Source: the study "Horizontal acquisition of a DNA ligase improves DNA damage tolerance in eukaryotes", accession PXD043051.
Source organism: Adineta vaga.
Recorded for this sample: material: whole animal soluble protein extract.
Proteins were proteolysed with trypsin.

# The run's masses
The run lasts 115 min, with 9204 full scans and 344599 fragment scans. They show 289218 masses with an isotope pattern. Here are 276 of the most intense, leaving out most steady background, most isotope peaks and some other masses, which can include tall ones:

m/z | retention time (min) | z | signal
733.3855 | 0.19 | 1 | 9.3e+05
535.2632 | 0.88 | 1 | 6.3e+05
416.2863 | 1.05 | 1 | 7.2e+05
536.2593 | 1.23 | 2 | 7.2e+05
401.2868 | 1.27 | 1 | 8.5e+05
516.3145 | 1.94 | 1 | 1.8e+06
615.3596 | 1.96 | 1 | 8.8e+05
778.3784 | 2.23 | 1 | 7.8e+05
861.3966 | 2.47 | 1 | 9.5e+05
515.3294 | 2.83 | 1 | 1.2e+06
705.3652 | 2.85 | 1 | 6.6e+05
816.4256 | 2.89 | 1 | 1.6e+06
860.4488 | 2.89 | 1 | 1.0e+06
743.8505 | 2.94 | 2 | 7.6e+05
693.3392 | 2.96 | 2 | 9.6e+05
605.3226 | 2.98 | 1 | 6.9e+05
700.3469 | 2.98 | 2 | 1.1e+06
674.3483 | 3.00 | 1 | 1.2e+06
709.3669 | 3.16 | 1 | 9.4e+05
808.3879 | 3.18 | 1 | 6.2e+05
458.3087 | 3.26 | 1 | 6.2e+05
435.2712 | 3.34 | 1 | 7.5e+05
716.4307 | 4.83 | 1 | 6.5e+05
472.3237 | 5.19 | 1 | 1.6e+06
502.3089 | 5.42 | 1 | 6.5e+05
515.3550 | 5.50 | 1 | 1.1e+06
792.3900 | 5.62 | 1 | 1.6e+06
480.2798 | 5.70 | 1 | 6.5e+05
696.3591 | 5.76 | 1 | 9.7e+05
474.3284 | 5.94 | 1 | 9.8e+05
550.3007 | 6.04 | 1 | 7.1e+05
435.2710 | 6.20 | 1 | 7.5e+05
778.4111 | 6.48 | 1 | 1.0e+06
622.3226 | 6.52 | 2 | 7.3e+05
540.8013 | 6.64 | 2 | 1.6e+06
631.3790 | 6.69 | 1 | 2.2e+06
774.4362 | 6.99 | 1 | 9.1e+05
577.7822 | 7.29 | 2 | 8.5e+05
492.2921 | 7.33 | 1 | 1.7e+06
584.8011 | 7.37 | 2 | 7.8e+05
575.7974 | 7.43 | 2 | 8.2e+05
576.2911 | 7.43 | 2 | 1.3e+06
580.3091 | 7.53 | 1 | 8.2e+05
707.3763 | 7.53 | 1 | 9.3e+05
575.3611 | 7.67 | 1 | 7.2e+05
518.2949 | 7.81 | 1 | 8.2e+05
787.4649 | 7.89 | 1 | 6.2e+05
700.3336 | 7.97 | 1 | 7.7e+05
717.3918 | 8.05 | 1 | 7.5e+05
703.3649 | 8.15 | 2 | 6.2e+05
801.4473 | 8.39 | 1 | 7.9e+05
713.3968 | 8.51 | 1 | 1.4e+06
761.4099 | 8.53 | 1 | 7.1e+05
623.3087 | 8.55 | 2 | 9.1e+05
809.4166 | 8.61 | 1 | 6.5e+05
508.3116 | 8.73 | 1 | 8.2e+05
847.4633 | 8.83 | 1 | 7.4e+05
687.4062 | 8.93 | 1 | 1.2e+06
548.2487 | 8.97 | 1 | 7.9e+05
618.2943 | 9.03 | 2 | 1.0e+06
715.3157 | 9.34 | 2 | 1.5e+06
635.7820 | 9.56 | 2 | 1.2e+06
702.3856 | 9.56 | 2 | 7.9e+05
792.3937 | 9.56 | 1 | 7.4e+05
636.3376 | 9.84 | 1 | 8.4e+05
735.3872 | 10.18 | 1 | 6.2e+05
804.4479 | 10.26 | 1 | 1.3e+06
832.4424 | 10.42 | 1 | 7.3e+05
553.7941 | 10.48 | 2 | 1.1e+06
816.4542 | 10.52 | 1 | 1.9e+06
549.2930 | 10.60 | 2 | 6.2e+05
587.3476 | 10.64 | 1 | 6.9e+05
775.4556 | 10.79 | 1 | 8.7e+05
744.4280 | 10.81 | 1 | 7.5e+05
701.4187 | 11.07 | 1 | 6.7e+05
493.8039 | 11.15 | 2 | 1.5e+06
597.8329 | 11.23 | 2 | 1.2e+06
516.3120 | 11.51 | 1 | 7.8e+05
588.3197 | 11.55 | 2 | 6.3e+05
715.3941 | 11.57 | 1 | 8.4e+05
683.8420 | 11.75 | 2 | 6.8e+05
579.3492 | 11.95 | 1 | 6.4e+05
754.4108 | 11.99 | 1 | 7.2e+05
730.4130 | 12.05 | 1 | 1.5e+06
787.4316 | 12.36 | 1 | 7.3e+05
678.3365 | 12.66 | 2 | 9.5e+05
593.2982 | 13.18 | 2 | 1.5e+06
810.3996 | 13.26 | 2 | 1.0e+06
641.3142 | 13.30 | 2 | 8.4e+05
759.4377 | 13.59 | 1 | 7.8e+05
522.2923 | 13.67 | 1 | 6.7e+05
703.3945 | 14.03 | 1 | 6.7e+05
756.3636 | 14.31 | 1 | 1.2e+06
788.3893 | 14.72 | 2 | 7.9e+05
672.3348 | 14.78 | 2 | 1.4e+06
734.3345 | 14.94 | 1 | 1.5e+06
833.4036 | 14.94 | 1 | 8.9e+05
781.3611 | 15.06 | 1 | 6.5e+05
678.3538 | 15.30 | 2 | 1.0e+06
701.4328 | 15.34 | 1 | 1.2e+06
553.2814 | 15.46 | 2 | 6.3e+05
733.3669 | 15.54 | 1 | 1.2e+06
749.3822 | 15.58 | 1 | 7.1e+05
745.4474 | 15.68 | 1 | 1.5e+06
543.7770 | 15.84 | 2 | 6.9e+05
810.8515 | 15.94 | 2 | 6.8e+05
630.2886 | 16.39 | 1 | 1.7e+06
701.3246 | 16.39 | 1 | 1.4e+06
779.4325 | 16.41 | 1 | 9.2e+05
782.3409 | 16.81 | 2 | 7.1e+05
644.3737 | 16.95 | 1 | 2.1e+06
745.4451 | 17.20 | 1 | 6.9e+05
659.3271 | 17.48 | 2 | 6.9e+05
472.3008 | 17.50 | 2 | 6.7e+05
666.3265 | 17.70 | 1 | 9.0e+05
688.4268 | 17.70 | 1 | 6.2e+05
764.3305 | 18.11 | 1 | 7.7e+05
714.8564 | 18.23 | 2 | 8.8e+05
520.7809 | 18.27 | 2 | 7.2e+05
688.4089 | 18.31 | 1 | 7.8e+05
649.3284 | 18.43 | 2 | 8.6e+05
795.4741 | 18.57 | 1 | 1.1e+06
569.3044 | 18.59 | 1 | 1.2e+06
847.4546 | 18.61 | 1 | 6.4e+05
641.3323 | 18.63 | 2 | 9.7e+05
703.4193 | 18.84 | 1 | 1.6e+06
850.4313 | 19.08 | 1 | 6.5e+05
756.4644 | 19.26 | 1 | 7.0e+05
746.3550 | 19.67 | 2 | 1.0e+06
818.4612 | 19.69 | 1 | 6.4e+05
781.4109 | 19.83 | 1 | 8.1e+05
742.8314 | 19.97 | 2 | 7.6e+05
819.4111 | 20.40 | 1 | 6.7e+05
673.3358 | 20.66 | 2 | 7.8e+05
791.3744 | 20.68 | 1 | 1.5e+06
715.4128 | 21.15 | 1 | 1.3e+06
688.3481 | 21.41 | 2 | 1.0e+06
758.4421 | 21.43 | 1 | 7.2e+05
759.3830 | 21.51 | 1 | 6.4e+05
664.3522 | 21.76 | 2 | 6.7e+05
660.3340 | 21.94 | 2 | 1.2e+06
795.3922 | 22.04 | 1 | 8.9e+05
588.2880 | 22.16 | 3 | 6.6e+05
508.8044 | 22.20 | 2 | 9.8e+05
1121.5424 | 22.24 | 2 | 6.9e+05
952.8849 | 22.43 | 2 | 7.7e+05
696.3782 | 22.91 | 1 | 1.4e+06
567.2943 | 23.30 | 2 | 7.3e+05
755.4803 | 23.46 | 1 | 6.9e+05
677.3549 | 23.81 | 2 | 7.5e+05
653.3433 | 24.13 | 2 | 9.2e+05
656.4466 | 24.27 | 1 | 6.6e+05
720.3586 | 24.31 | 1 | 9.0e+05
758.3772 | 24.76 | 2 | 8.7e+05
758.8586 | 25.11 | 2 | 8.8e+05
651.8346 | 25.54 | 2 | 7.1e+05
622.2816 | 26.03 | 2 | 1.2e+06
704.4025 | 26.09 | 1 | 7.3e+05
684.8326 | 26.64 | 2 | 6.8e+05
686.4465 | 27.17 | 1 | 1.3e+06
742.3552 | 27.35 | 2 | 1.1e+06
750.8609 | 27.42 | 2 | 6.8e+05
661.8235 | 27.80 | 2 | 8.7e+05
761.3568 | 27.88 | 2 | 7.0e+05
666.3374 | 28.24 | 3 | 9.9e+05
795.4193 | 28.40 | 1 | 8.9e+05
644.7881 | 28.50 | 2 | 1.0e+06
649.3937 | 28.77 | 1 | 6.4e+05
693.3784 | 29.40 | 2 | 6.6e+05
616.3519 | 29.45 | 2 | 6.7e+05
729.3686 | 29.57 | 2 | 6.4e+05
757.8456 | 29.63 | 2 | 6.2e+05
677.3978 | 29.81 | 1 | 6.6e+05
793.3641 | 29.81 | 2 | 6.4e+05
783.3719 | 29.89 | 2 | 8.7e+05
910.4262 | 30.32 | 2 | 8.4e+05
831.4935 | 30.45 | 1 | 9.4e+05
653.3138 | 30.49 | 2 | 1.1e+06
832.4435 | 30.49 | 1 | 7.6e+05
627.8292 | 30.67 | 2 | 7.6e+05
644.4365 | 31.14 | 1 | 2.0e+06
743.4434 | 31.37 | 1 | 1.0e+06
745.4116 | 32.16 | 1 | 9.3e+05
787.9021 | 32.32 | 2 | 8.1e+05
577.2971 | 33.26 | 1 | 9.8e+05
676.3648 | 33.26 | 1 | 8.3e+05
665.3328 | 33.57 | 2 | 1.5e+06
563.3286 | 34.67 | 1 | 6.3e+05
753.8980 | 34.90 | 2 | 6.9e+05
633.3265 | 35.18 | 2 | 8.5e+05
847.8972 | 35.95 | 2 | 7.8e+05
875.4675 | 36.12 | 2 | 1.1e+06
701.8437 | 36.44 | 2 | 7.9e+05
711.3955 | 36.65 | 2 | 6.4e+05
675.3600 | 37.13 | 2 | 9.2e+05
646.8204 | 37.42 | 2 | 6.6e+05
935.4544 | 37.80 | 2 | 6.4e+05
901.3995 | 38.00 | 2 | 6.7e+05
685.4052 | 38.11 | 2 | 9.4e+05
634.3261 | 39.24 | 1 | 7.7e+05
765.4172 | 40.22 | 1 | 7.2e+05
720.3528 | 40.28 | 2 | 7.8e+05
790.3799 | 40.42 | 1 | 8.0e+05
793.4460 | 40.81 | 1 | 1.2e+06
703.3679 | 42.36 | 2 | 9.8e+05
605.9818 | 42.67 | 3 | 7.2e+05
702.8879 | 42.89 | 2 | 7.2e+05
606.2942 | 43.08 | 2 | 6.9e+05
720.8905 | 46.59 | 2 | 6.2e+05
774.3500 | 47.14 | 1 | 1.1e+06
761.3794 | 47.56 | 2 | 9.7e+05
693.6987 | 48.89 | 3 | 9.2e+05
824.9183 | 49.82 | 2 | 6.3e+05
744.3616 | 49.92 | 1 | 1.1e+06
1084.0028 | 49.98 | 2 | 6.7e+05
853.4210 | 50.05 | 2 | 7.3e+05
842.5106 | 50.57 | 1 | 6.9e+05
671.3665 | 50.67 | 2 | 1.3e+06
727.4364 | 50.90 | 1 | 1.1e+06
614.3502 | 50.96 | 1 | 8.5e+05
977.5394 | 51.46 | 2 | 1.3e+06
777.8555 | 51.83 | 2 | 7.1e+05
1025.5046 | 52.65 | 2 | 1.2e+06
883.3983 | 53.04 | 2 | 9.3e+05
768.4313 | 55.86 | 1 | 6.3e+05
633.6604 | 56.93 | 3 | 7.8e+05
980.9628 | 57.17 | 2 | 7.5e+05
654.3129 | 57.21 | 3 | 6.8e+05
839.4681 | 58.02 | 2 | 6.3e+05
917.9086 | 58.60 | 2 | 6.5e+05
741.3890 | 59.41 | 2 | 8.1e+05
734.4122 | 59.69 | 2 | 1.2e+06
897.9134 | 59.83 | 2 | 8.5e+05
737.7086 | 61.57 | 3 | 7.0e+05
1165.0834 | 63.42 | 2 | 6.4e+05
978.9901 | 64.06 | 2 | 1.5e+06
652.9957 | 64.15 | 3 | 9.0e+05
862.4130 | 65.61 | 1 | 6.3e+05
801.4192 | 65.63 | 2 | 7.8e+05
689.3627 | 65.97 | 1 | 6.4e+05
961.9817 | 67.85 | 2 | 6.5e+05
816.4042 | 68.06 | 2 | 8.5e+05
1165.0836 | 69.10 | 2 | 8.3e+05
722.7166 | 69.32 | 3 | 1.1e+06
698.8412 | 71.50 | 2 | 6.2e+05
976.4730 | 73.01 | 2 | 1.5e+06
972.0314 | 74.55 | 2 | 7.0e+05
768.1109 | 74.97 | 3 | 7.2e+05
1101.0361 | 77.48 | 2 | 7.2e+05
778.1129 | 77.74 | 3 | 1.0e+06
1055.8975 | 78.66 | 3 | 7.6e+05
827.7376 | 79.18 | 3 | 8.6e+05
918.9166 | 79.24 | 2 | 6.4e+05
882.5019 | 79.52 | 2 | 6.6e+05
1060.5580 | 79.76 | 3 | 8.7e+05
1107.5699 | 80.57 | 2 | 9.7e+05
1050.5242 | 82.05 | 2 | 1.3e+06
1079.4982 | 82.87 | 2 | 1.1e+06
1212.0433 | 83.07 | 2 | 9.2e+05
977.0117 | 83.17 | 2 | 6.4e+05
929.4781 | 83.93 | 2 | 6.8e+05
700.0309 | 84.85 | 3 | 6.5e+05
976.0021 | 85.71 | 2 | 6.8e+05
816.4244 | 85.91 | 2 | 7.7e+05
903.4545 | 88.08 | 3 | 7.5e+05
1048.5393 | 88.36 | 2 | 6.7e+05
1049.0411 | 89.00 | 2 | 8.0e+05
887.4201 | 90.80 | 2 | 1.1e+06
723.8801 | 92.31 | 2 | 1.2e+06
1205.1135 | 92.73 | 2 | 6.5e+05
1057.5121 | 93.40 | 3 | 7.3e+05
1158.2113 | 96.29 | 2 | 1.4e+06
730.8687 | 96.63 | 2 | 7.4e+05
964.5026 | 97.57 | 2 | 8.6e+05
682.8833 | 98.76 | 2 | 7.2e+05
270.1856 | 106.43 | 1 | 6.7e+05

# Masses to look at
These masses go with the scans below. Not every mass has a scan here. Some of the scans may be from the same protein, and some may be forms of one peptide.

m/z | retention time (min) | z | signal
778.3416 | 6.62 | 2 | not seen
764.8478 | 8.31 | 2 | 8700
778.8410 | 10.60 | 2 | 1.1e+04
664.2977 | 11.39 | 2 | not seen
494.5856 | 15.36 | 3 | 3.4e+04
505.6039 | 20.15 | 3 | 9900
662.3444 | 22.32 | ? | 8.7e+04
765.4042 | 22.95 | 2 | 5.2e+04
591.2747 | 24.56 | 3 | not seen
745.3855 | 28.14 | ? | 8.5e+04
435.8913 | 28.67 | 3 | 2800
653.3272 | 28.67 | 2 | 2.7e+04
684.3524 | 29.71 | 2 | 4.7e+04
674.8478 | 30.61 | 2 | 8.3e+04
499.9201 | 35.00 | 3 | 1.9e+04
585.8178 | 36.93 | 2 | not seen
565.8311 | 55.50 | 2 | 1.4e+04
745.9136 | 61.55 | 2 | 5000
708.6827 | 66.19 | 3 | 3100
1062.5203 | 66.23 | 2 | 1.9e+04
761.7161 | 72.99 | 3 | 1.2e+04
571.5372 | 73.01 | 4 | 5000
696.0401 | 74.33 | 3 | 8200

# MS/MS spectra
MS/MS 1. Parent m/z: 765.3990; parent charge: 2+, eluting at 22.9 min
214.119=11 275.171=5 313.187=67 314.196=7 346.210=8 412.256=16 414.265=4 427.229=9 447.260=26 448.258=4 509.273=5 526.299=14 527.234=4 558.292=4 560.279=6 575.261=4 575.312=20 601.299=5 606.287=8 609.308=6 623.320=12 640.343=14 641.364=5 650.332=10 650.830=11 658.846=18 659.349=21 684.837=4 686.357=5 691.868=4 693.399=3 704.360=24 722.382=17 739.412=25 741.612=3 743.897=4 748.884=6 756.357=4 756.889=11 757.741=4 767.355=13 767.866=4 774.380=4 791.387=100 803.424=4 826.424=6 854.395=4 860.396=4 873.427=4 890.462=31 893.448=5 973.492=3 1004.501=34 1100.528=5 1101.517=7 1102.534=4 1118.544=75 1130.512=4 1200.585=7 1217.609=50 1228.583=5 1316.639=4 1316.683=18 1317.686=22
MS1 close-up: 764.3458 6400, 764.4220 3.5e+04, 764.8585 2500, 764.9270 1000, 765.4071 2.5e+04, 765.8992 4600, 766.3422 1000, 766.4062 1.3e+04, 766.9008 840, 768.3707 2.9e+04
Identified fragments:
791.387: y7
1118.544: y10
313.187: b3
1217.609: y11
1004.501: y9
890.462: y8
447.260: y4
739.412: b7
704.360: y6
1317.686: y12 M+1
659.349: y12++ M+1
575.312: y5
1316.683: y12
658.846: y12++
722.382: b7-NH3
412.256: b4
640.343: b6
526.299: b5
623.320: b6-NH3
650.830: y12-NH3++ M+1
756.889: p-NH3++
214.119: b2
650.332: y12-NH3++
427.229: int. VVNN
346.210: y3
1200.585: y11-NH3
1101.517: y10-NH3
609.308: y11++
275.171: y2
686.357: y6-H2O
1100.528: y10-H2O
509.273: b5-NH3
873.427: y8-NH3
558.292: y5-NH3
Match: NVVVNNVSEQTAQK 99%
Source protein: FK506-binding protein 15-like domain-containing protein (BJG266_LOCUS12051, A0A814BJU3, Adineta steineri)

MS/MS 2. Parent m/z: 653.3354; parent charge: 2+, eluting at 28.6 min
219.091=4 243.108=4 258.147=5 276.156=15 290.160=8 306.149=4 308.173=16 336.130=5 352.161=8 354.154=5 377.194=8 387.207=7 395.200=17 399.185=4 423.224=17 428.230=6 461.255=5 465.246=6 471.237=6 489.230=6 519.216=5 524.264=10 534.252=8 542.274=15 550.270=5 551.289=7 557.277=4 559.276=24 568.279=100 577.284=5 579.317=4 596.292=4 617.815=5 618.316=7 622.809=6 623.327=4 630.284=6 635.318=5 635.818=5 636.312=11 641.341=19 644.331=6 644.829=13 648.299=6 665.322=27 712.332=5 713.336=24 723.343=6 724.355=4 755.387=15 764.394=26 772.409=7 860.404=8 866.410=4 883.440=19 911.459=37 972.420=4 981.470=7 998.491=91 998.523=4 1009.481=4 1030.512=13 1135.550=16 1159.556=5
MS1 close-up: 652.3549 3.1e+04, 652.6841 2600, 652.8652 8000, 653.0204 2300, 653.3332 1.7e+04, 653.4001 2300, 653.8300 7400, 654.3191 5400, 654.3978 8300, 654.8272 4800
Identified fragments:
568.279: y9++
998.491: y8
911.459: y7
665.322: y5
764.394: y6
559.276: y9-H2O++
641.341: b6
883.440: b8
395.200: b4
423.224: y3
308.173: b3
1135.550: y9
755.387: b7
542.274: b5
276.156: y2
644.829: p-NH3++
1030.512: b9
524.264: b5-H2O
377.194: b4-H2O
534.252: y4-NH3
290.160: b3-H2O
981.470: y8-NH3
618.316: y10++ M+1
551.289: y4
471.237: int. VHSF
648.299: y5-NH3
644.331: p-H2O++
258.147: y2-H2O
1159.556: b10
617.815: y10++
866.410: b8-NH3
243.108: int. NQ
623.327: b6-H2O
Match: AVHSFVNQFEK 99%
Source protein: ubiquitinyl hydrolase 1 (EDS130_LOCUS22847, A0A814T3U2, Adineta ricciae)

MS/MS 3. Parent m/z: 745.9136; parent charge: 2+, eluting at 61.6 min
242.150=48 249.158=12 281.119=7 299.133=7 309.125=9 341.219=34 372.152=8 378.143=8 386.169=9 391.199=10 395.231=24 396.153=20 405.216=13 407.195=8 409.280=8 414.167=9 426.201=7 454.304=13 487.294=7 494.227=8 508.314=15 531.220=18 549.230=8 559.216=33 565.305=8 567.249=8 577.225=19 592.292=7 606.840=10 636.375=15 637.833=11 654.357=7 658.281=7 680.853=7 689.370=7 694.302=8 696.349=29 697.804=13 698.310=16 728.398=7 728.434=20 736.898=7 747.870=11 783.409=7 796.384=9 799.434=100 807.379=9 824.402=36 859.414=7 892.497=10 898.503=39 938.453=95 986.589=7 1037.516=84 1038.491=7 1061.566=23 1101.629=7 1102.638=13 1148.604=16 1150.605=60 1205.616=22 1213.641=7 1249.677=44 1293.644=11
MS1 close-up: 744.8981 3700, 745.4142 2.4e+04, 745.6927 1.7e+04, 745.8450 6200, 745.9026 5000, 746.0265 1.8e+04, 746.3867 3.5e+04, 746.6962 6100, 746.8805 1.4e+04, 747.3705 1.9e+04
Identified fragments:
938.453: y7
1037.516: y8
1150.605: y9
242.150: b2
1249.677: y10
824.402: y6
341.219: b3
696.349: y5
454.304: b4
391.199: int. NYL
807.379: y6-NH3
565.305: y4
680.853: y11-NH3++
736.898: p-H2O++
689.370: y11++
Match: LQVIVNQMNYLR 99%
Source protein: Uncharacterized protein (XAT740_LOCUS28526, A0A815DCV6, Adineta ricciae)

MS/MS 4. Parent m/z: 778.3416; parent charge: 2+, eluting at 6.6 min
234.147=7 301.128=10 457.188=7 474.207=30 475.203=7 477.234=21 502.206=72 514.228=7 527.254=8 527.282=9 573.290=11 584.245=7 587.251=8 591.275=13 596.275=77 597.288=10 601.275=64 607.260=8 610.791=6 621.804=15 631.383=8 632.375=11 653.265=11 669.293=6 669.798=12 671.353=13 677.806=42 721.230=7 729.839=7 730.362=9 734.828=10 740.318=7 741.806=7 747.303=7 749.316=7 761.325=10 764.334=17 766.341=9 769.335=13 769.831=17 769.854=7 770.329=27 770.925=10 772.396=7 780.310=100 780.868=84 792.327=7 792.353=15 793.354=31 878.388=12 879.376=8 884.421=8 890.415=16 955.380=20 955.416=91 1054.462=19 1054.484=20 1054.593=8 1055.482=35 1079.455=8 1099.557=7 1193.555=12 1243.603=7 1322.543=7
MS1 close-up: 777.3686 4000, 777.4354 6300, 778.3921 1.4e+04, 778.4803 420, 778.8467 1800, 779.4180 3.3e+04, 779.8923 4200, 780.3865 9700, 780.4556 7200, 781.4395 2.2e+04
Identified fragments:
955.416: y9
596.275: y11++
502.206: b4
601.275: b5
677.806: y12++
474.207: b8-H2O++
770.329: p-NH3++ M+1
477.234: y5
1054.484: y10
764.334: b6
769.831: p-NH3++
792.353: y8
591.275: y6
769.335: p-H2O++
878.388: b7
653.265: b12-NH3++
734.828: y13++
1079.455: b9
584.245: b5-NH3
1322.543: b12
234.147: y2
669.293: y12-NH3++
Match: SNYHVYNSNGGESK 99%
Source protein: ubiquitinyl hydrolase 1 (EDS130_LOCUS22847, A0A814T3U2, Adineta ricciae)

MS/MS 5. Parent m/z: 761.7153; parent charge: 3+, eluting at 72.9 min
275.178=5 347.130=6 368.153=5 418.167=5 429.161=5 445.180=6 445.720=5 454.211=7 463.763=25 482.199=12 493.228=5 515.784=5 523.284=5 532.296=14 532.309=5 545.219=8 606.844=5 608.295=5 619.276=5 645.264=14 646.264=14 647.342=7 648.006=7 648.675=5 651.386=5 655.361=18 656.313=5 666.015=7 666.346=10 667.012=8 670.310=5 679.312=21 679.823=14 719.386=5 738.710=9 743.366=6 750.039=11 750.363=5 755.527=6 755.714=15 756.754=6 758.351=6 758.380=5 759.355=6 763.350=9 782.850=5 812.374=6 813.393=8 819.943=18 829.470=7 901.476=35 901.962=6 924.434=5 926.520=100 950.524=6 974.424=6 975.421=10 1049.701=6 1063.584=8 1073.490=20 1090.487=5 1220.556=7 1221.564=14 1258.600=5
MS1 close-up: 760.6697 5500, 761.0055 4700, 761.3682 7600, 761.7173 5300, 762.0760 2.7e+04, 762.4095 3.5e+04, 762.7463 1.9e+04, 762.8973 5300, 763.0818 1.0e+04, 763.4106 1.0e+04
Identified fragments:
926.520: y8
901.476: y15++
463.763: y8++
679.312: b12++
1073.490: b10
819.943: y14++
655.361: y11++
755.714: p-H2O+++
645.264: b6
532.296: y9++
482.199: b5
666.346: y17+++ M+1
1063.584: y9
829.470: y7
1220.556: b11
666.015: y17+++
758.351: b7
974.424: b9
493.228: int. YITD
670.310: b12-H2O++
Match: ATDGHYITDVFHPGLQGWIR 45%; ATDGHYITDVFHPGLQGWLR 45%
The sequence fits with Ile and with Leu.
Source protein: ubiquitinyl hydrolase 1 (EDS130_LOCUS22847, A0A814T3U2, Adineta ricciae)

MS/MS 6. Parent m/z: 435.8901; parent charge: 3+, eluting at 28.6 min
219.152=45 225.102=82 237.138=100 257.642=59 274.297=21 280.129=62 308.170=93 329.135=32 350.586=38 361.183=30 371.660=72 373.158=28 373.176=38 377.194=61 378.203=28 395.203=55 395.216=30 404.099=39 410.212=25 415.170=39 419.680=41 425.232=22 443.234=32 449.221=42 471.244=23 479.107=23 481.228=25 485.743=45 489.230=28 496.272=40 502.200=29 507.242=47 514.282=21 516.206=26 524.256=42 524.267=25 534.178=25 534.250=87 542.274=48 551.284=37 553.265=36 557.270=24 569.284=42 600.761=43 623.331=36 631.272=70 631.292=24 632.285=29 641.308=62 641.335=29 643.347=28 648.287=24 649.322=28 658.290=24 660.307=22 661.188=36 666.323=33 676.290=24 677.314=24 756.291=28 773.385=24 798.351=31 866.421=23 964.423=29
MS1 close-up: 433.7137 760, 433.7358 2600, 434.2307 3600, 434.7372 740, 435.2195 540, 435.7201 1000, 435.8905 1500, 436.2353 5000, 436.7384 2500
The same neutral mass as scan 2, in a different charge state and at about the same time. The peaks in common include scan 2's b3, b4, b5, b6 and y4.
Identified fragments:
308.170: b3
534.250: y4-NH3
377.194: b4-H2O
395.203: b4
542.274: b5
507.242: b9-NH3++
551.284: y4
623.331: b6-H2O
641.335: b6
378.203: b7++
524.267: b5-H2O
648.287: y5-NH3
866.421: b8-NH3
Match: AVHSFVNQFEK 90%
Source protein: ubiquitinyl hydrolase 1 (EDS130_LOCUS22847, A0A814T3U2, Adineta ricciae)

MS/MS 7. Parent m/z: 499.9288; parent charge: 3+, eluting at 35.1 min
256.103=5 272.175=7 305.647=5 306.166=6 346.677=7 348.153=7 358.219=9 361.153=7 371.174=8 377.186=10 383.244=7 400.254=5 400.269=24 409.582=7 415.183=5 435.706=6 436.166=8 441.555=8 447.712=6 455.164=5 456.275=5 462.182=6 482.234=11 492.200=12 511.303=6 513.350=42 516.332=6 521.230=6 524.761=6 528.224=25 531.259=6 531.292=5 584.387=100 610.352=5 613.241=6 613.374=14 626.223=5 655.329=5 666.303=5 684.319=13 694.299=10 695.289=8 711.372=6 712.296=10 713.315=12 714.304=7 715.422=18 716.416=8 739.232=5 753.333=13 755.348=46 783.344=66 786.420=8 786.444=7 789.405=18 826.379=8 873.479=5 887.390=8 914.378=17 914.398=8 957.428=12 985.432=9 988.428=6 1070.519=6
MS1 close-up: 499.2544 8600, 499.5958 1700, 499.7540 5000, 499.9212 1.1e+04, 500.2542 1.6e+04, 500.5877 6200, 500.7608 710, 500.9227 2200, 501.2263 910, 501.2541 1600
Identified fragments:
584.387: y5
783.344: b7
755.348: a7
513.350: y4
528.224: b4
400.269: y3
715.422: y6
914.378: b8
613.374: y11++
957.428: a9
694.299: b6-H2O
712.296: b6
985.432: b9
358.219: y6++
695.289: b6-NH3
383.244: y3-NH3
272.175: y2
361.153: int. SAMA
256.103: b4-NH3++
Match: C[Pyro-carbamidomethyl]EVRPSAMAIKPR 70%
Source protein: ubiquitinyl hydrolase 1 (EDS130_LOCUS22847, A0A814T3U2, Adineta ricciae), if the peptide is right

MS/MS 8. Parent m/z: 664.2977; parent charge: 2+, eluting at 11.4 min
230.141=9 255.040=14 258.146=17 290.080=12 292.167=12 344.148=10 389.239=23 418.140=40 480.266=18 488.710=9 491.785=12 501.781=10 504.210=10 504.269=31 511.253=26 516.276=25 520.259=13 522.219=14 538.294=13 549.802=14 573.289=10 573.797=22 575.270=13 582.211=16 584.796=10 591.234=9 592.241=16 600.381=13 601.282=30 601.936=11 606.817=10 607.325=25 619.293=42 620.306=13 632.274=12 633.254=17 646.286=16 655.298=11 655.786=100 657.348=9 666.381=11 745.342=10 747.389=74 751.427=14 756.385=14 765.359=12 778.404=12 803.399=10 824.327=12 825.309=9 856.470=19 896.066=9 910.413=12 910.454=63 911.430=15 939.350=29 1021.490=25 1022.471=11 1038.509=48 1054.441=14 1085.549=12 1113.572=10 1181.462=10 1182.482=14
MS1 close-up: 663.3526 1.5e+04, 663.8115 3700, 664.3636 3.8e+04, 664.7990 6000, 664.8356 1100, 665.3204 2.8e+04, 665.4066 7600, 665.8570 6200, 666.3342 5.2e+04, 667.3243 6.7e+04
Identified fragments:
655.786: p-NH3++
747.389: y6
910.454: y7
1038.509: y8
619.293: y5
418.140: b3
504.269: y4
601.282: y5-H2O
939.350: b7
511.253: y8-NH3++
1021.490: y8-NH3
389.239: y3
258.146: y2-H2O
522.219: int. YKDD
575.270: y9-H2O++
292.167: int. YK
824.327: b6
290.080: b2
655.298: p-H2O++
344.148: int. DDL
1181.462: b9
591.234: b9++
Match: C[Carbamidomethyl]EQYKDDLQ[Deamidated]K 98%
Source protein: FK506-binding protein 15-like domain-containing protein (BJG266_LOCUS12051, A0A814BJU3, Adineta steineri)

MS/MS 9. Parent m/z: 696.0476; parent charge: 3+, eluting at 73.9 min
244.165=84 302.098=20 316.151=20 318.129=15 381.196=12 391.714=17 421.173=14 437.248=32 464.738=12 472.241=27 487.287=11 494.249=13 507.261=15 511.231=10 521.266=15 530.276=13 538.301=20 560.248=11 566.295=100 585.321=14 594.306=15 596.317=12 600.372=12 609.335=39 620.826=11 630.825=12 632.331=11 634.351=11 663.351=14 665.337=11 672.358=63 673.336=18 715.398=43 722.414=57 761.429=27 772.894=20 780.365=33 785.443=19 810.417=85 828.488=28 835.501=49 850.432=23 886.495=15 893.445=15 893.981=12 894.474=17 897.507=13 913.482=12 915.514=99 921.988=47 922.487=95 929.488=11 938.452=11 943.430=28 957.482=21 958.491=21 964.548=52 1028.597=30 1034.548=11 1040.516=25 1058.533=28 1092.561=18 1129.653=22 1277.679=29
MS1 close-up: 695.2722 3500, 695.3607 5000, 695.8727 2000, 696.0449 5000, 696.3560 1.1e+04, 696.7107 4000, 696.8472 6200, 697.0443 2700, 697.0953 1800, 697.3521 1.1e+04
Identified fragments:
566.295: b5
915.514: y8
922.487: b16++ M+1
810.417: b7
244.165: y2
921.988: b16++
715.398: y6
437.248: b4
1028.597: y9
828.488: y7
1058.533: b9
472.241: int. DIKD
1040.516: b9-H2O
1129.653: y10
958.491: b8 M+1
957.482: b8
316.151: int. SLD
538.301: a5
663.351: b6
897.507: y8-H2O
893.981: y15++
600.372: y5
913.482: b16-NH3++
596.317: y15+++
620.826: b11-H2O++
487.287: y4
929.488: a8
511.231: int. HEPF
Match: SVIHEPFFTLSLDIKDPK 99%
Source protein: ubiquitinyl hydrolase 1 (EDS130_LOCUS22847, A0A814T3U2, Adineta ricciae)

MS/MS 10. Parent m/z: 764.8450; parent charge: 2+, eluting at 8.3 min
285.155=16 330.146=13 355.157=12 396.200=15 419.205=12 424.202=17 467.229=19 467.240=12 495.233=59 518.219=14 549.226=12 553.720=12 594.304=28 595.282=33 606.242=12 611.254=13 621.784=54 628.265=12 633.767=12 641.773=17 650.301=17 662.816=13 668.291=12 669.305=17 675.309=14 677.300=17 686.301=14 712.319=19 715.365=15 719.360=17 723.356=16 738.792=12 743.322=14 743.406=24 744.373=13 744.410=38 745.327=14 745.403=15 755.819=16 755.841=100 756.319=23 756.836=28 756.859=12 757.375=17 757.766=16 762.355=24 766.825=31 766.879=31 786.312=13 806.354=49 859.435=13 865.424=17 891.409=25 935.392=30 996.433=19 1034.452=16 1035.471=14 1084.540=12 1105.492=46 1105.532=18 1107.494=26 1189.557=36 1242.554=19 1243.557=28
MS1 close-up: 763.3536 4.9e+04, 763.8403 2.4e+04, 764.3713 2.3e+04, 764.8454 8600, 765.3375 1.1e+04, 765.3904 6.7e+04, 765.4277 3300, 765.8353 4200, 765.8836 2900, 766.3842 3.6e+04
Identified fragments:
755.841: p-H2O++
495.233: b5
621.784: y10++
806.354: y6
1105.492: y9
935.392: y7
594.304: b6
1243.557: y10 M+1
756.319: p-NH3++
712.319: y12-H2O++
1242.554: y10
677.300: y11-NH3++
424.202: b4
1034.452: y8
723.356: b7
396.200: a4
675.309: y5
467.240: a5
Match: SAQHAVEMQQEDR 99%
Source protein: Talin (EDS130_LOCUS9827, A0A813ZNL4, Adineta ricciae)

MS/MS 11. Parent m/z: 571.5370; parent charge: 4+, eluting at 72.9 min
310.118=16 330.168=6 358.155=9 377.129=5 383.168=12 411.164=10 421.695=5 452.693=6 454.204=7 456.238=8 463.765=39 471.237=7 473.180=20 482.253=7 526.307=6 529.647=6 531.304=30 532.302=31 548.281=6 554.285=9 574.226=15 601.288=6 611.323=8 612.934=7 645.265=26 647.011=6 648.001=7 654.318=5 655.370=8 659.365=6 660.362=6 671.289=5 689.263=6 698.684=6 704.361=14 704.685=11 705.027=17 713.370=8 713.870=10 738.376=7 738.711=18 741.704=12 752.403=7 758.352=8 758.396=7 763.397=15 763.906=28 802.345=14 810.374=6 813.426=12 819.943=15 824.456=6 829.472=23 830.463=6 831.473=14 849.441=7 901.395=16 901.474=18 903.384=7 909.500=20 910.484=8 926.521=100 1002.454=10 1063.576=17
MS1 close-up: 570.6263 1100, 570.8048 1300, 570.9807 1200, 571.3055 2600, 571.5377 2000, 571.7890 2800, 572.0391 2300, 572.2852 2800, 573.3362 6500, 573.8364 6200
Identified fragments:
926.521: y8
463.765: y8++
532.302: y9++
531.304: y4
645.265: b6
829.472: y7
909.500: y8-NH3
473.180: int. DGHY
901.474: y15++
1063.576: y9
310.118: int. DGH
763.397: y13++
819.943: y14++
704.361: y18+++
411.164: int. TDGH
358.155: int. GHY
655.370: y11++
758.352: b7
471.237: int. GHYI
659.365: y5
330.168: int. ITD
647.011: y16+++
Match: ATDGHYITDVFHPGLQGWIR 50%; ATDGHYITDVFHPGLQGWLR 50%
The sequence fits with Ile and with Leu.
Source protein: ubiquitinyl hydrolase 1 (EDS130_LOCUS22847, A0A814T3U2, Adineta ricciae)

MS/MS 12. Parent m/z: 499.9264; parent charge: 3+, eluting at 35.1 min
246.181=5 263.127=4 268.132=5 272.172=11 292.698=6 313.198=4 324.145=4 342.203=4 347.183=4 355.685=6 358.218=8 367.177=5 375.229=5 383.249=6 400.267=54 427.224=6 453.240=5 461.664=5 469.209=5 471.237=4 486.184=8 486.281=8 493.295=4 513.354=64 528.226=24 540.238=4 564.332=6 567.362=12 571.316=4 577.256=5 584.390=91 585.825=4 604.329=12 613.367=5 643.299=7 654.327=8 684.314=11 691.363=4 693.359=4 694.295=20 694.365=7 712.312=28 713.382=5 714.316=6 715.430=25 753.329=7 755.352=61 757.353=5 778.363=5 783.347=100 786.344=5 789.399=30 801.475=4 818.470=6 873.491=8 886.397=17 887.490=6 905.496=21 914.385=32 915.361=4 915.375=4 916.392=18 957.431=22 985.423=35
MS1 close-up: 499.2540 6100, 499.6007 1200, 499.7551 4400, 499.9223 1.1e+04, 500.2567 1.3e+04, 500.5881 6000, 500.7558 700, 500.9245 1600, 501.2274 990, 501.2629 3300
Identified fragments:
783.347: b7
584.390: y5
513.354: y4
755.352: a7
400.267: y3
985.423: b9
914.385: b8
712.312: b6
715.430: y6
528.226: b4
957.431: a9
694.295: b6-H2O
886.397: a8
567.362: y5-NH3
272.172: y2
684.314: a6
873.491: y8
358.218: y6++
292.698: y5++
613.367: y11++
Match: C[Pyro-carbamidomethyl]EVRPSAMAIKPR 75%
Source protein: ubiquitinyl hydrolase 1 (EDS130_LOCUS22847, A0A814T3U2, Adineta ricciae), if the peptide is right

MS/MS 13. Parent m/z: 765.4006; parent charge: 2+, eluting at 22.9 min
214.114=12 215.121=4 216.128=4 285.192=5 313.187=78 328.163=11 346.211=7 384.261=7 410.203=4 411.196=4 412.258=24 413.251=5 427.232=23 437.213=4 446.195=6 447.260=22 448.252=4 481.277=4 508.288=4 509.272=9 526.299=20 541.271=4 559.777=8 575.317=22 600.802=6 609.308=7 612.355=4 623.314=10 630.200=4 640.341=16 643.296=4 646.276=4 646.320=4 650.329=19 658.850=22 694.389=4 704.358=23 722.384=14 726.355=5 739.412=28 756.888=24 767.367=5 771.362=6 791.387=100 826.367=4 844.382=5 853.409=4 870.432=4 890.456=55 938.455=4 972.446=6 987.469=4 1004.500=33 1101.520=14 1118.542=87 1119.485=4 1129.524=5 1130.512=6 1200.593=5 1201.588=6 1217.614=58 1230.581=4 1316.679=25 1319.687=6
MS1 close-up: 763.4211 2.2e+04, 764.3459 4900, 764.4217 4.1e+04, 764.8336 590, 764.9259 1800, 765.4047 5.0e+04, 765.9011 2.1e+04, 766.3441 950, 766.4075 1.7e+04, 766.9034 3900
Same precursor as scan 1 and at about the same time. The peaks in common include that scan's y7, y8, y9, y10, y11, y11++, y12 and y12++.
Identified fragments:
791.387: y7
1118.542: y10
313.187: b3
1217.614: y11
890.456: y8
1004.500: y9
739.412: b7
1316.679: y12
412.258: b4
756.888: p-NH3++
427.232: int. VVNN
704.358: y6
447.260: y4
658.850: y12++
575.317: y5
526.299: b5
650.329: y12-NH3++
640.341: b6
1101.520: y10-NH3
722.384: b7-NH3
328.163: int. VNN
623.314: b6-NH3
509.272: b5-NH3
559.777: y10++
609.308: y11++
346.211: y3
384.261: a4
1201.588: y11-NH3 M+1
600.802: y11-NH3++
1200.593: y11-NH3
285.192: a3
938.455: b9-NH3
437.213: y8-NH3++
508.288: b5-H2O
987.469: y9-NH3
Match: NVVVNNVSEQTAQK 99%
Source protein: FK506-binding protein 15-like domain-containing protein (BJG266_LOCUS12051, A0A814BJU3, Adineta steineri)

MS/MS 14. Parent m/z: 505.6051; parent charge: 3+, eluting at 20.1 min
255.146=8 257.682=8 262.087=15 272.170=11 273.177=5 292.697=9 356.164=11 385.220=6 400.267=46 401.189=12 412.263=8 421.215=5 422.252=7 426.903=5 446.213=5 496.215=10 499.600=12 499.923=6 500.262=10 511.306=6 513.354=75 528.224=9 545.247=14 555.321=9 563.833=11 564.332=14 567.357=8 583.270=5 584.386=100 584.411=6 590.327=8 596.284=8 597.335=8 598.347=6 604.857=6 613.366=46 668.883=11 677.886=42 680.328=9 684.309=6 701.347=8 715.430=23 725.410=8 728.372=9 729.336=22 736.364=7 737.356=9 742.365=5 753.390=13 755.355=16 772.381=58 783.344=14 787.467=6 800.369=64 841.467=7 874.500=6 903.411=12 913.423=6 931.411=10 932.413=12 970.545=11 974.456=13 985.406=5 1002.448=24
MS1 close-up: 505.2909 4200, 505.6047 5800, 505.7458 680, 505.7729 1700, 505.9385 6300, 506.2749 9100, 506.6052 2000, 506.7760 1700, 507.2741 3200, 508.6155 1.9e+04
Identified fragments:
584.386: y5
513.354: y4
800.369: b7
772.381: a7
613.366: y11++
400.267: y3
677.886: y12++
1002.448: b9
715.430: y6
729.336: b6
262.087: a2
545.247: b4
783.344: b7-NH3
564.332: y10++ M+1
974.456: a9
499.600: p-H2O+++
903.411: a8
668.883: y12-H2O++
356.164: b6-H2O++
272.170: y2
563.833: y10++
970.545: y9
500.262: p-NH3+++ M+1
931.411: b8
528.224: b4-NH3
292.697: y5++
555.321: y10-NH3++
567.357: y5-NH3
255.146: y2-NH3
385.220: y7-NH3++
604.857: y11-NH3++
499.923: p-NH3+++
985.406: b9-NH3
Match: C[Carbamidomethyl]EVRPSAMAIKPR 99%
Source protein: ubiquitinyl hydrolase 1 (EDS130_LOCUS22847, A0A814T3U2, Adineta ricciae)

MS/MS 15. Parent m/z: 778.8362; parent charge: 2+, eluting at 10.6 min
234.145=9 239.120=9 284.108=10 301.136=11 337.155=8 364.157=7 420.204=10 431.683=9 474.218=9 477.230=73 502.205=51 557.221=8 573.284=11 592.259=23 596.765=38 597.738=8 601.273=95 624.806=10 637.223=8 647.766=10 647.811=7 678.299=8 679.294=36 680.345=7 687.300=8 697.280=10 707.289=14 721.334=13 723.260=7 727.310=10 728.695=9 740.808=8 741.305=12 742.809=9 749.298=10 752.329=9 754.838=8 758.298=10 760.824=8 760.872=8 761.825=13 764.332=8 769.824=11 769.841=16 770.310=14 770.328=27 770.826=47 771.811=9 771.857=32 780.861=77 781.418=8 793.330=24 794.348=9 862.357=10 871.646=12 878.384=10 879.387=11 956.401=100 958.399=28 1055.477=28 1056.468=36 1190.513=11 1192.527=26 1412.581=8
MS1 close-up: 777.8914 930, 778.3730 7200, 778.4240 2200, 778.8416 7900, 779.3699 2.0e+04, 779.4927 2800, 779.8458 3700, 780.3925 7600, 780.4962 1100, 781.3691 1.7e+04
Relative to scan 4, the neutral mass is about 0.99 Da heavier. The peaks in common include that scan's b4, b5, b6, b7, y2 and y5. Moved by the same mass, divided by the ion's charge: that scan's y6 to 592.259, y8 to 793.330, y9 to 956.401, y10 to 1055.477, y11++ to 596.765.
Identified fragments:
956.401: y9
601.273: b5
477.230: y5
502.205: b4
770.826: p-NH3++ M+1
596.765: y11++
679.294: y7
1055.477: y10
770.328: p-NH3++
1192.527: y11
793.330: y8
592.259: y6
769.824: p-H2O++
879.387: b7 M+1
878.384: b7
420.204: y4
697.280: b13-NH3++
234.145: y2
597.738: b11++
678.299: y12++
764.332: b6
337.155: a3
Match: SNYHVYNSN[Deamidated]GGESK 99%
Source protein: ubiquitinyl hydrolase 1 (EDS130_LOCUS22847, A0A814T3U2, Adineta ricciae)

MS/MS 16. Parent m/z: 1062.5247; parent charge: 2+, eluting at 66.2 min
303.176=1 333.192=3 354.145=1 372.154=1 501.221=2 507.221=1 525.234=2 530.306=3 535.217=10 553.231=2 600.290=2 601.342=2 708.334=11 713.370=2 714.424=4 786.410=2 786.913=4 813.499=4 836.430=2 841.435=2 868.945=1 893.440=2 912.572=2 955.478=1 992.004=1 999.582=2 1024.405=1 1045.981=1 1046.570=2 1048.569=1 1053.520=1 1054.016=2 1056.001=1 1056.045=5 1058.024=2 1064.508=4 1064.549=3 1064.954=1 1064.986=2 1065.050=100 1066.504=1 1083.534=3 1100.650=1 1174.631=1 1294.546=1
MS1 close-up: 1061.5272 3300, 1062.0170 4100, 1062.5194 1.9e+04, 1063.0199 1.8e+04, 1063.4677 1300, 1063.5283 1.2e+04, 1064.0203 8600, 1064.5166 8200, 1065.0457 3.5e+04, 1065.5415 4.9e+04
Identified fragments:
535.217: b5-H2O
786.913: y14++ M+1
530.306: y4
1054.016: p-NH3++
786.410: y14++
912.572: y8
553.231: b5
525.234: a5
999.582: y9
1053.520: p-H2O++
303.176: y2
372.154: b4-H2O
1100.650: y10
1024.405: b9
Match: NSTSYPNMETSIVLGNIQR 90%
Source protein: FK506-binding protein 15-like domain-containing protein (BJG266_LOCUS12051, A0A814BJU3, Adineta steineri)

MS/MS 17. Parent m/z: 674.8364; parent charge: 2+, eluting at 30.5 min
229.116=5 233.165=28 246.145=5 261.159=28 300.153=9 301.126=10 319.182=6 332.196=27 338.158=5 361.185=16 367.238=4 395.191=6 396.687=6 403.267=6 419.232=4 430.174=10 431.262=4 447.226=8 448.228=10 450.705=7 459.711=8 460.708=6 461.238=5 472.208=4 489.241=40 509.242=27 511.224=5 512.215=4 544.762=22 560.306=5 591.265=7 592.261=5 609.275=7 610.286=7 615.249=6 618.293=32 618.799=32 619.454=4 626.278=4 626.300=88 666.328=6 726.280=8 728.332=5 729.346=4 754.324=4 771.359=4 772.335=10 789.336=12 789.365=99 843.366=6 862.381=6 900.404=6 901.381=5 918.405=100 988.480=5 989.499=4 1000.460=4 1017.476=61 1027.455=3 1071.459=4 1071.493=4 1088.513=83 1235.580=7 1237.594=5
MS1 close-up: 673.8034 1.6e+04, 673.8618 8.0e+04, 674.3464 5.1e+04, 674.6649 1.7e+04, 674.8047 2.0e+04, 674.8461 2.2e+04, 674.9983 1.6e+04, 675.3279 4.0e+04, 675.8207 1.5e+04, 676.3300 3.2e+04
Identified fragments:
918.405: y7
789.365: y6
626.300: y5
1088.513: y9
1017.476: y8
489.241: y4
618.799: y10++ M+1
618.293: y10++
261.159: b2
233.165: a2
509.242: y8++
332.196: b3
544.762: y9++
361.185: y3
772.335: y6-NH3
430.174: int. EYH
300.153: int. AVE
459.711: y7++
447.226: int. FAVE
450.705: y7-H2O++
1235.580: y10
609.275: y5-NH3
900.404: y7-H2O
395.191: y6++
666.328: p-NH3++
403.267: a4
988.480: b8
901.381: y7-NH3
560.306: b5
229.116: int. VE
771.359: y6-H2O
472.208: y4-NH3
1071.493: y9-NH3
1000.460: y8-NH3
431.262: b4
Match: LFAVEYHQGER 99%
Source protein: ubiquitinyl hydrolase 1 (EDS130_LOCUS22847, A0A814T3U2, Adineta ricciae)

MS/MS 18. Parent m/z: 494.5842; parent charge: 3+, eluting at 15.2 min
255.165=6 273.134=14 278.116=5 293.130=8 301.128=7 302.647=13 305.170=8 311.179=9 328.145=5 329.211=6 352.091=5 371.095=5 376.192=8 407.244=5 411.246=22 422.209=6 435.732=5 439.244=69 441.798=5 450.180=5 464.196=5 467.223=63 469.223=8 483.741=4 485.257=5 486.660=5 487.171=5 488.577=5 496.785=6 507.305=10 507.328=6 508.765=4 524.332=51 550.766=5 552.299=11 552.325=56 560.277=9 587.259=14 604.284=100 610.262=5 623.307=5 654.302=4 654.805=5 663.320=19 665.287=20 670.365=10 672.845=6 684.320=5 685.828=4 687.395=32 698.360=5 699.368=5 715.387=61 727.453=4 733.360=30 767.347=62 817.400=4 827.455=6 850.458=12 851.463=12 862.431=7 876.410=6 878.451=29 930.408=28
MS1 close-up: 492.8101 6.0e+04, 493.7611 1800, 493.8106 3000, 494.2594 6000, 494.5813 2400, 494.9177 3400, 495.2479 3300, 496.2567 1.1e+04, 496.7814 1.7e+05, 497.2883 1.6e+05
Identified fragments:
604.284: y4
439.244: b4
467.223: y3
767.347: y5
715.387: b6
552.325: b5
524.332: a5
687.395: a6
878.451: b7
930.408: y6
411.246: a4
663.320: y10++
273.134: int. YH-CO
587.259: y4-NH3
302.647: y4++
851.463: a7 M+1
850.458: a7
311.179: b3
301.128: int. YH
422.209: b4-NH3
464.196: int. YYH
488.577: p-H2O+++
654.805: y10-NH3++
698.360: b6-NH3
654.302: b10++
Match: RPGQIYYHYER 99%
Source protein: Uncharacterized protein (XAT740_LOCUS28526, A0A815DCV6, Adineta ricciae)

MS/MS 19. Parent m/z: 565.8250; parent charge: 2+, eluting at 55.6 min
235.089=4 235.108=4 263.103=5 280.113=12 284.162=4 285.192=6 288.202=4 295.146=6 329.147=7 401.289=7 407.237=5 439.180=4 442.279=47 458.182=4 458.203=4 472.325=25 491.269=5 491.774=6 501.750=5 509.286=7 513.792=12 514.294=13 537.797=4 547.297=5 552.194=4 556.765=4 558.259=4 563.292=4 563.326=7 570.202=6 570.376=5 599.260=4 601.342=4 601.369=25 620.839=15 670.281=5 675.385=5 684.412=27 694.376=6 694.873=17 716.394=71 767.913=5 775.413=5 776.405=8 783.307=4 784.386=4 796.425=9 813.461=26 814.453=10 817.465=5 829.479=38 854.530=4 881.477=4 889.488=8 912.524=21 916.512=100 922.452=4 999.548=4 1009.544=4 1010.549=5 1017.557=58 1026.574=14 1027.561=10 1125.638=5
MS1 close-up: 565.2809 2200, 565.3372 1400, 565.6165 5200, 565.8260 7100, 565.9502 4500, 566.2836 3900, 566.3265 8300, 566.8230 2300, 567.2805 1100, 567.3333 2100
Identified fragments:
916.512: y8
716.394: y6
1017.557: y9
829.479: y7
601.369: y5
472.325: y4
401.289: y3
509.286: y9++
999.548: y9-H2O
284.162: b3-H2O
288.202: y2
Match: ITSLDEALLR 99%
Source protein: ubiquitinyl hydrolase 1 (EDS130_LOCUS22847, A0A814T3U2, Adineta ricciae)
Probably co-isolated: C[Carbamidomethyl]FFDVNVEDKPLGR (3+), giving y4 442.279, b4 570.202, y5 570.376, y9 1027.561

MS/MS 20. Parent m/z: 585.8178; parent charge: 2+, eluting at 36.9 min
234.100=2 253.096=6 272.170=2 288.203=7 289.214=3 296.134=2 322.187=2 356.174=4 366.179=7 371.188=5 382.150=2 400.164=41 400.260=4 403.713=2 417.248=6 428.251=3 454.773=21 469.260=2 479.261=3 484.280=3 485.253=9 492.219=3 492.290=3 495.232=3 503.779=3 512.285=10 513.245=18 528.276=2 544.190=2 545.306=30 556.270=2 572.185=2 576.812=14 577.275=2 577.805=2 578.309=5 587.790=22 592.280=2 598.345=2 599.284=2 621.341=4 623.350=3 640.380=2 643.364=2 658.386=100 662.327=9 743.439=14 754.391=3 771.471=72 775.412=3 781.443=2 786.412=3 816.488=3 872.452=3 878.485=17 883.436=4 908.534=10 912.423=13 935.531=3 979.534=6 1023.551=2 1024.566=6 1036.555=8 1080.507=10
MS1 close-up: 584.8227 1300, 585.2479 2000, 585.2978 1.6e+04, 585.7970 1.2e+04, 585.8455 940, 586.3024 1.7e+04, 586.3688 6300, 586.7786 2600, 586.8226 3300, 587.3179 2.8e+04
Identified fragments: none
Match: not identified

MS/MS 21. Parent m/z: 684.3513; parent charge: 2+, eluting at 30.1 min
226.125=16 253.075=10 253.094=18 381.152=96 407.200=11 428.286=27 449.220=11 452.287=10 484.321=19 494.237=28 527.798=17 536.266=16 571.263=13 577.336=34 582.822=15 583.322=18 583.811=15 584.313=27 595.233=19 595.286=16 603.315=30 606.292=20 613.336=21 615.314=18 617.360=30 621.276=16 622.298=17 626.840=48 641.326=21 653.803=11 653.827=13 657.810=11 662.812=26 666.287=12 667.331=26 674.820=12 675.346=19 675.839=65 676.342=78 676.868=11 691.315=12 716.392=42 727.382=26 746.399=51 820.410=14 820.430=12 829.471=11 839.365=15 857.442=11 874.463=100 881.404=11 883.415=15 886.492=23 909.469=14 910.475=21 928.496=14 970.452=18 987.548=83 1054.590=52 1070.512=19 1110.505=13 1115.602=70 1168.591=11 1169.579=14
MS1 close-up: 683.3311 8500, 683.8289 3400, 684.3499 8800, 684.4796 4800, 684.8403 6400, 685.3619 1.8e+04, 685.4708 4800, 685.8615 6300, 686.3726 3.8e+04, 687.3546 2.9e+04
Identified fragments:
874.463: y7
381.152: b3
987.548: y8
676.342: p-NH3++ M+1
1115.602: y9
675.839: p-NH3++
746.399: y6
626.840: y10++
617.360: y5
494.237: b4
675.346: p-H2O++
253.094: b2
622.298: b5
857.442: y7-NH3
Match: DHQIQESIIER 99%
Source protein: Talin (EDS130_LOCUS9827, A0A813ZNL4, Adineta ricciae)

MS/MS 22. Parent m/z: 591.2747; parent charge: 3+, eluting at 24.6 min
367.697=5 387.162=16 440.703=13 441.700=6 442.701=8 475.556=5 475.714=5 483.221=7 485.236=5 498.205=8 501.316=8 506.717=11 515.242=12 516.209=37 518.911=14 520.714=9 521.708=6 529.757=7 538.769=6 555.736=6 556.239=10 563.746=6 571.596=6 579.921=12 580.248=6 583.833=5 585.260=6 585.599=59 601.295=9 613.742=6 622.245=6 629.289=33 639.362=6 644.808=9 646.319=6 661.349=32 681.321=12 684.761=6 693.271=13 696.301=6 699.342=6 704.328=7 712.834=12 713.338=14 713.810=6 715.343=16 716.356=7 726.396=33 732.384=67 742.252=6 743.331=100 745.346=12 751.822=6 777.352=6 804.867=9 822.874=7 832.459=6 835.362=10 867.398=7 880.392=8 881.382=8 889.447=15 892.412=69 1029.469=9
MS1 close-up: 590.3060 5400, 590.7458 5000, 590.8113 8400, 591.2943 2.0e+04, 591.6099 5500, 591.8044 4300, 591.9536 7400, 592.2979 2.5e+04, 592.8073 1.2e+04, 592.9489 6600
Identified fragments:
743.331: b6
892.412: y7
732.384: y6
585.599: p-NH3+++
516.209: b4
629.289: b5
661.349: y5
715.343: a6
387.162: b3
693.271: b11++
440.703: b7++
515.242: y8++
556.239: b9++
601.295: a5
520.714: b8++
1029.469: y8
880.392: b7
501.316: y4
684.761: b11-NH3++
563.746: y9-NH3++
585.260: p-H2O+++
Match: RDDELNHC[Carbamidomethyl]AC[Carbamidomethyl]NLVR 99%
Source protein: Uncharacterized protein (XAT740_LOCUS28526, A0A815DCV6, Adineta ricciae)

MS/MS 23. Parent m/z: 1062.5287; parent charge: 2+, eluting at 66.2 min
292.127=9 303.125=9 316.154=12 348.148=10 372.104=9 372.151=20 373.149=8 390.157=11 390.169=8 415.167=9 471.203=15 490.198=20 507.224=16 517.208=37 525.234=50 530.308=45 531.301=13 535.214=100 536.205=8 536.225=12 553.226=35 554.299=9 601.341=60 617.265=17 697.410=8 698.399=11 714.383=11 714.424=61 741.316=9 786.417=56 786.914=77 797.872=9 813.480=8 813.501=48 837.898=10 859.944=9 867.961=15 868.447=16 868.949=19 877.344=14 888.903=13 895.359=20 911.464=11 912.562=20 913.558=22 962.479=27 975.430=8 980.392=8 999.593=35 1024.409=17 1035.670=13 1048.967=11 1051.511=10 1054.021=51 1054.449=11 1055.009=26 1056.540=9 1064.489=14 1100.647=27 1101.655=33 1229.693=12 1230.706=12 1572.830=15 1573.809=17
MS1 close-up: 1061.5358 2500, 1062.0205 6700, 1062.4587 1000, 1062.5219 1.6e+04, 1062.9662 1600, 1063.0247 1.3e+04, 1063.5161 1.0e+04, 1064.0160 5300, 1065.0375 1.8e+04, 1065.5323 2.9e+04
Same precursor as scan 16 and at about the same time. The peaks in common include that scan's b5, b9, y4, y8, y9, y10 and y14++.
Identified fragments:
535.214: b5-H2O
786.914: y14++ M+1
786.417: y14++
1054.021: p-NH3++
525.234: a5
530.308: y4
999.593: y9
553.226: b5
1101.655: y10 M+1
1100.647: y10
913.558: y8 M+1
372.151: b4-H2O
895.359: b8
912.562: y8
1024.409: b9
867.961: y15++
877.344: b8-H2O
1230.706: y11 M+1
1229.693: y11
911.464: y16++
390.157: b4
303.125: b3
536.205: b5-NH3
Match: NSTSYPNMETSIVLGNIQR 85%
Source protein: FK506-binding protein 15-like domain-containing protein (BJG266_LOCUS12051, A0A814BJU3, Adineta steineri)

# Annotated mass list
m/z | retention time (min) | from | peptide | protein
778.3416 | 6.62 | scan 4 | SNYHVYNSNGGESK | ubiquitinyl hydrolase 1 (A0A814T3U2)
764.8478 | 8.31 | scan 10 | SAQHAVEMQQEDR | Talin (A0A813ZNL4)
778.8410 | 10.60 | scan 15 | SNYHVYNSN[Deamidated]GGESK | ubiquitinyl hydrolase 1 (A0A814T3U2)
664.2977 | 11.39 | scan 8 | C[Carbamidomethyl]EQYKDDLQ[Deamidated]K | FK506-binding protein 15-like domain-containing protein (A0A814BJU3)
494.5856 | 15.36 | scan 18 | RPGQIYYHYER | Uncharacterized protein (A0A815DCV6)
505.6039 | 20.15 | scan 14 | C[Carbamidomethyl]EVRPSAMAIKPR | ubiquitinyl hydrolase 1 (A0A814T3U2)
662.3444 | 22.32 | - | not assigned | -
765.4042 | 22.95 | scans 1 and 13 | NVVVNNVSEQTAQK | FK506-binding protein 15-like domain-containing protein (A0A814BJU3)
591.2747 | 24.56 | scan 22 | RDDELNHC[Carbamidomethyl]AC[Carbamidomethyl]NLVR | Uncharacterized protein (A0A815DCV6)
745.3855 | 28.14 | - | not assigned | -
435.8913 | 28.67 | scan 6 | AVHSFVNQFEK | ubiquitinyl hydrolase 1 (A0A814T3U2)
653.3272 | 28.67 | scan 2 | AVHSFVNQFEK | ubiquitinyl hydrolase 1 (A0A814T3U2)
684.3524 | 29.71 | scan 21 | DHQIQESIIER | Talin (A0A813ZNL4)
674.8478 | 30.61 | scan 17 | LFAVEYHQGER | ubiquitinyl hydrolase 1 (A0A814T3U2)
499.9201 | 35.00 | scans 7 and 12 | C[Pyro-carbamidomethyl]EVRPSAMAIKPR (uncertain) | ubiquitinyl hydrolase 1 (A0A814T3U2), if the peptide is right
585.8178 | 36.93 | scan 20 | not assigned | -
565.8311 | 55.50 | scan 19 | ITSLDEALLR | ubiquitinyl hydrolase 1 (A0A814T3U2)
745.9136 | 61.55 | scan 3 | LQVIVNQMNYLR | Uncharacterized protein (A0A815DCV6)
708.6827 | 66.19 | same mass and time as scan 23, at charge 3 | NSTSYPNMETSIVLGNIQR | FK506-binding protein 15-like domain-containing protein (A0A814BJU3)
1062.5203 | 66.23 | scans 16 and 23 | NSTSYPNMETSIVLGNIQR | FK506-binding protein 15-like domain-containing protein (A0A814BJU3)
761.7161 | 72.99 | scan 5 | ATDGHYITDVFHPGLQGWIR (I or L uncertain) | ubiquitinyl hydrolase 1 (A0A814T3U2)
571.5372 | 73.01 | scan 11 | ATDGHYITDVFHPGLQGWIR (I or L uncertain) | ubiquitinyl hydrolase 1 (A0A814T3U2)
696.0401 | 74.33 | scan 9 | SVIHEPFFTLSLDIKDPK | ubiquitinyl hydrolase 1 (A0A814T3U2)

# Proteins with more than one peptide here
- Scans 1, 8, 13, 16 and 23: 3 peptides of FK506-binding protein 15-like domain-containing protein (BJG266_LOCUS12051, A0A814BJU3, Adineta steineri). These scans cover residues 471-489, 537-550 and 600-609 of its 1083 residues.
- Scans 2, 4, 5, 6, 9, 11, 14, 15, 17 and 19: 7 peptides of ubiquitinyl hydrolase 1 (EDS130_LOCUS22847, A0A814T3U2, Adineta ricciae). These scans cover residues 392-405, 414-426, 473-483, 624-651 and 734-764 of its 797 residues. Scans 7 and 12 may belong here too.
- Scans 3, 18 and 22: 3 peptides of Uncharacterized protein (XAT740_LOCUS28526, A0A815DCV6, Adineta ricciae). These scans cover residues 77-88 and 100-124 of its 203 residues.
- Scans 10 and 21: 2 peptides of Talin (EDS130_LOCUS9827, A0A813ZNL4, Adineta ricciae). These scans cover residues 1302-1312 and 2675-2687 of its 2742 residues.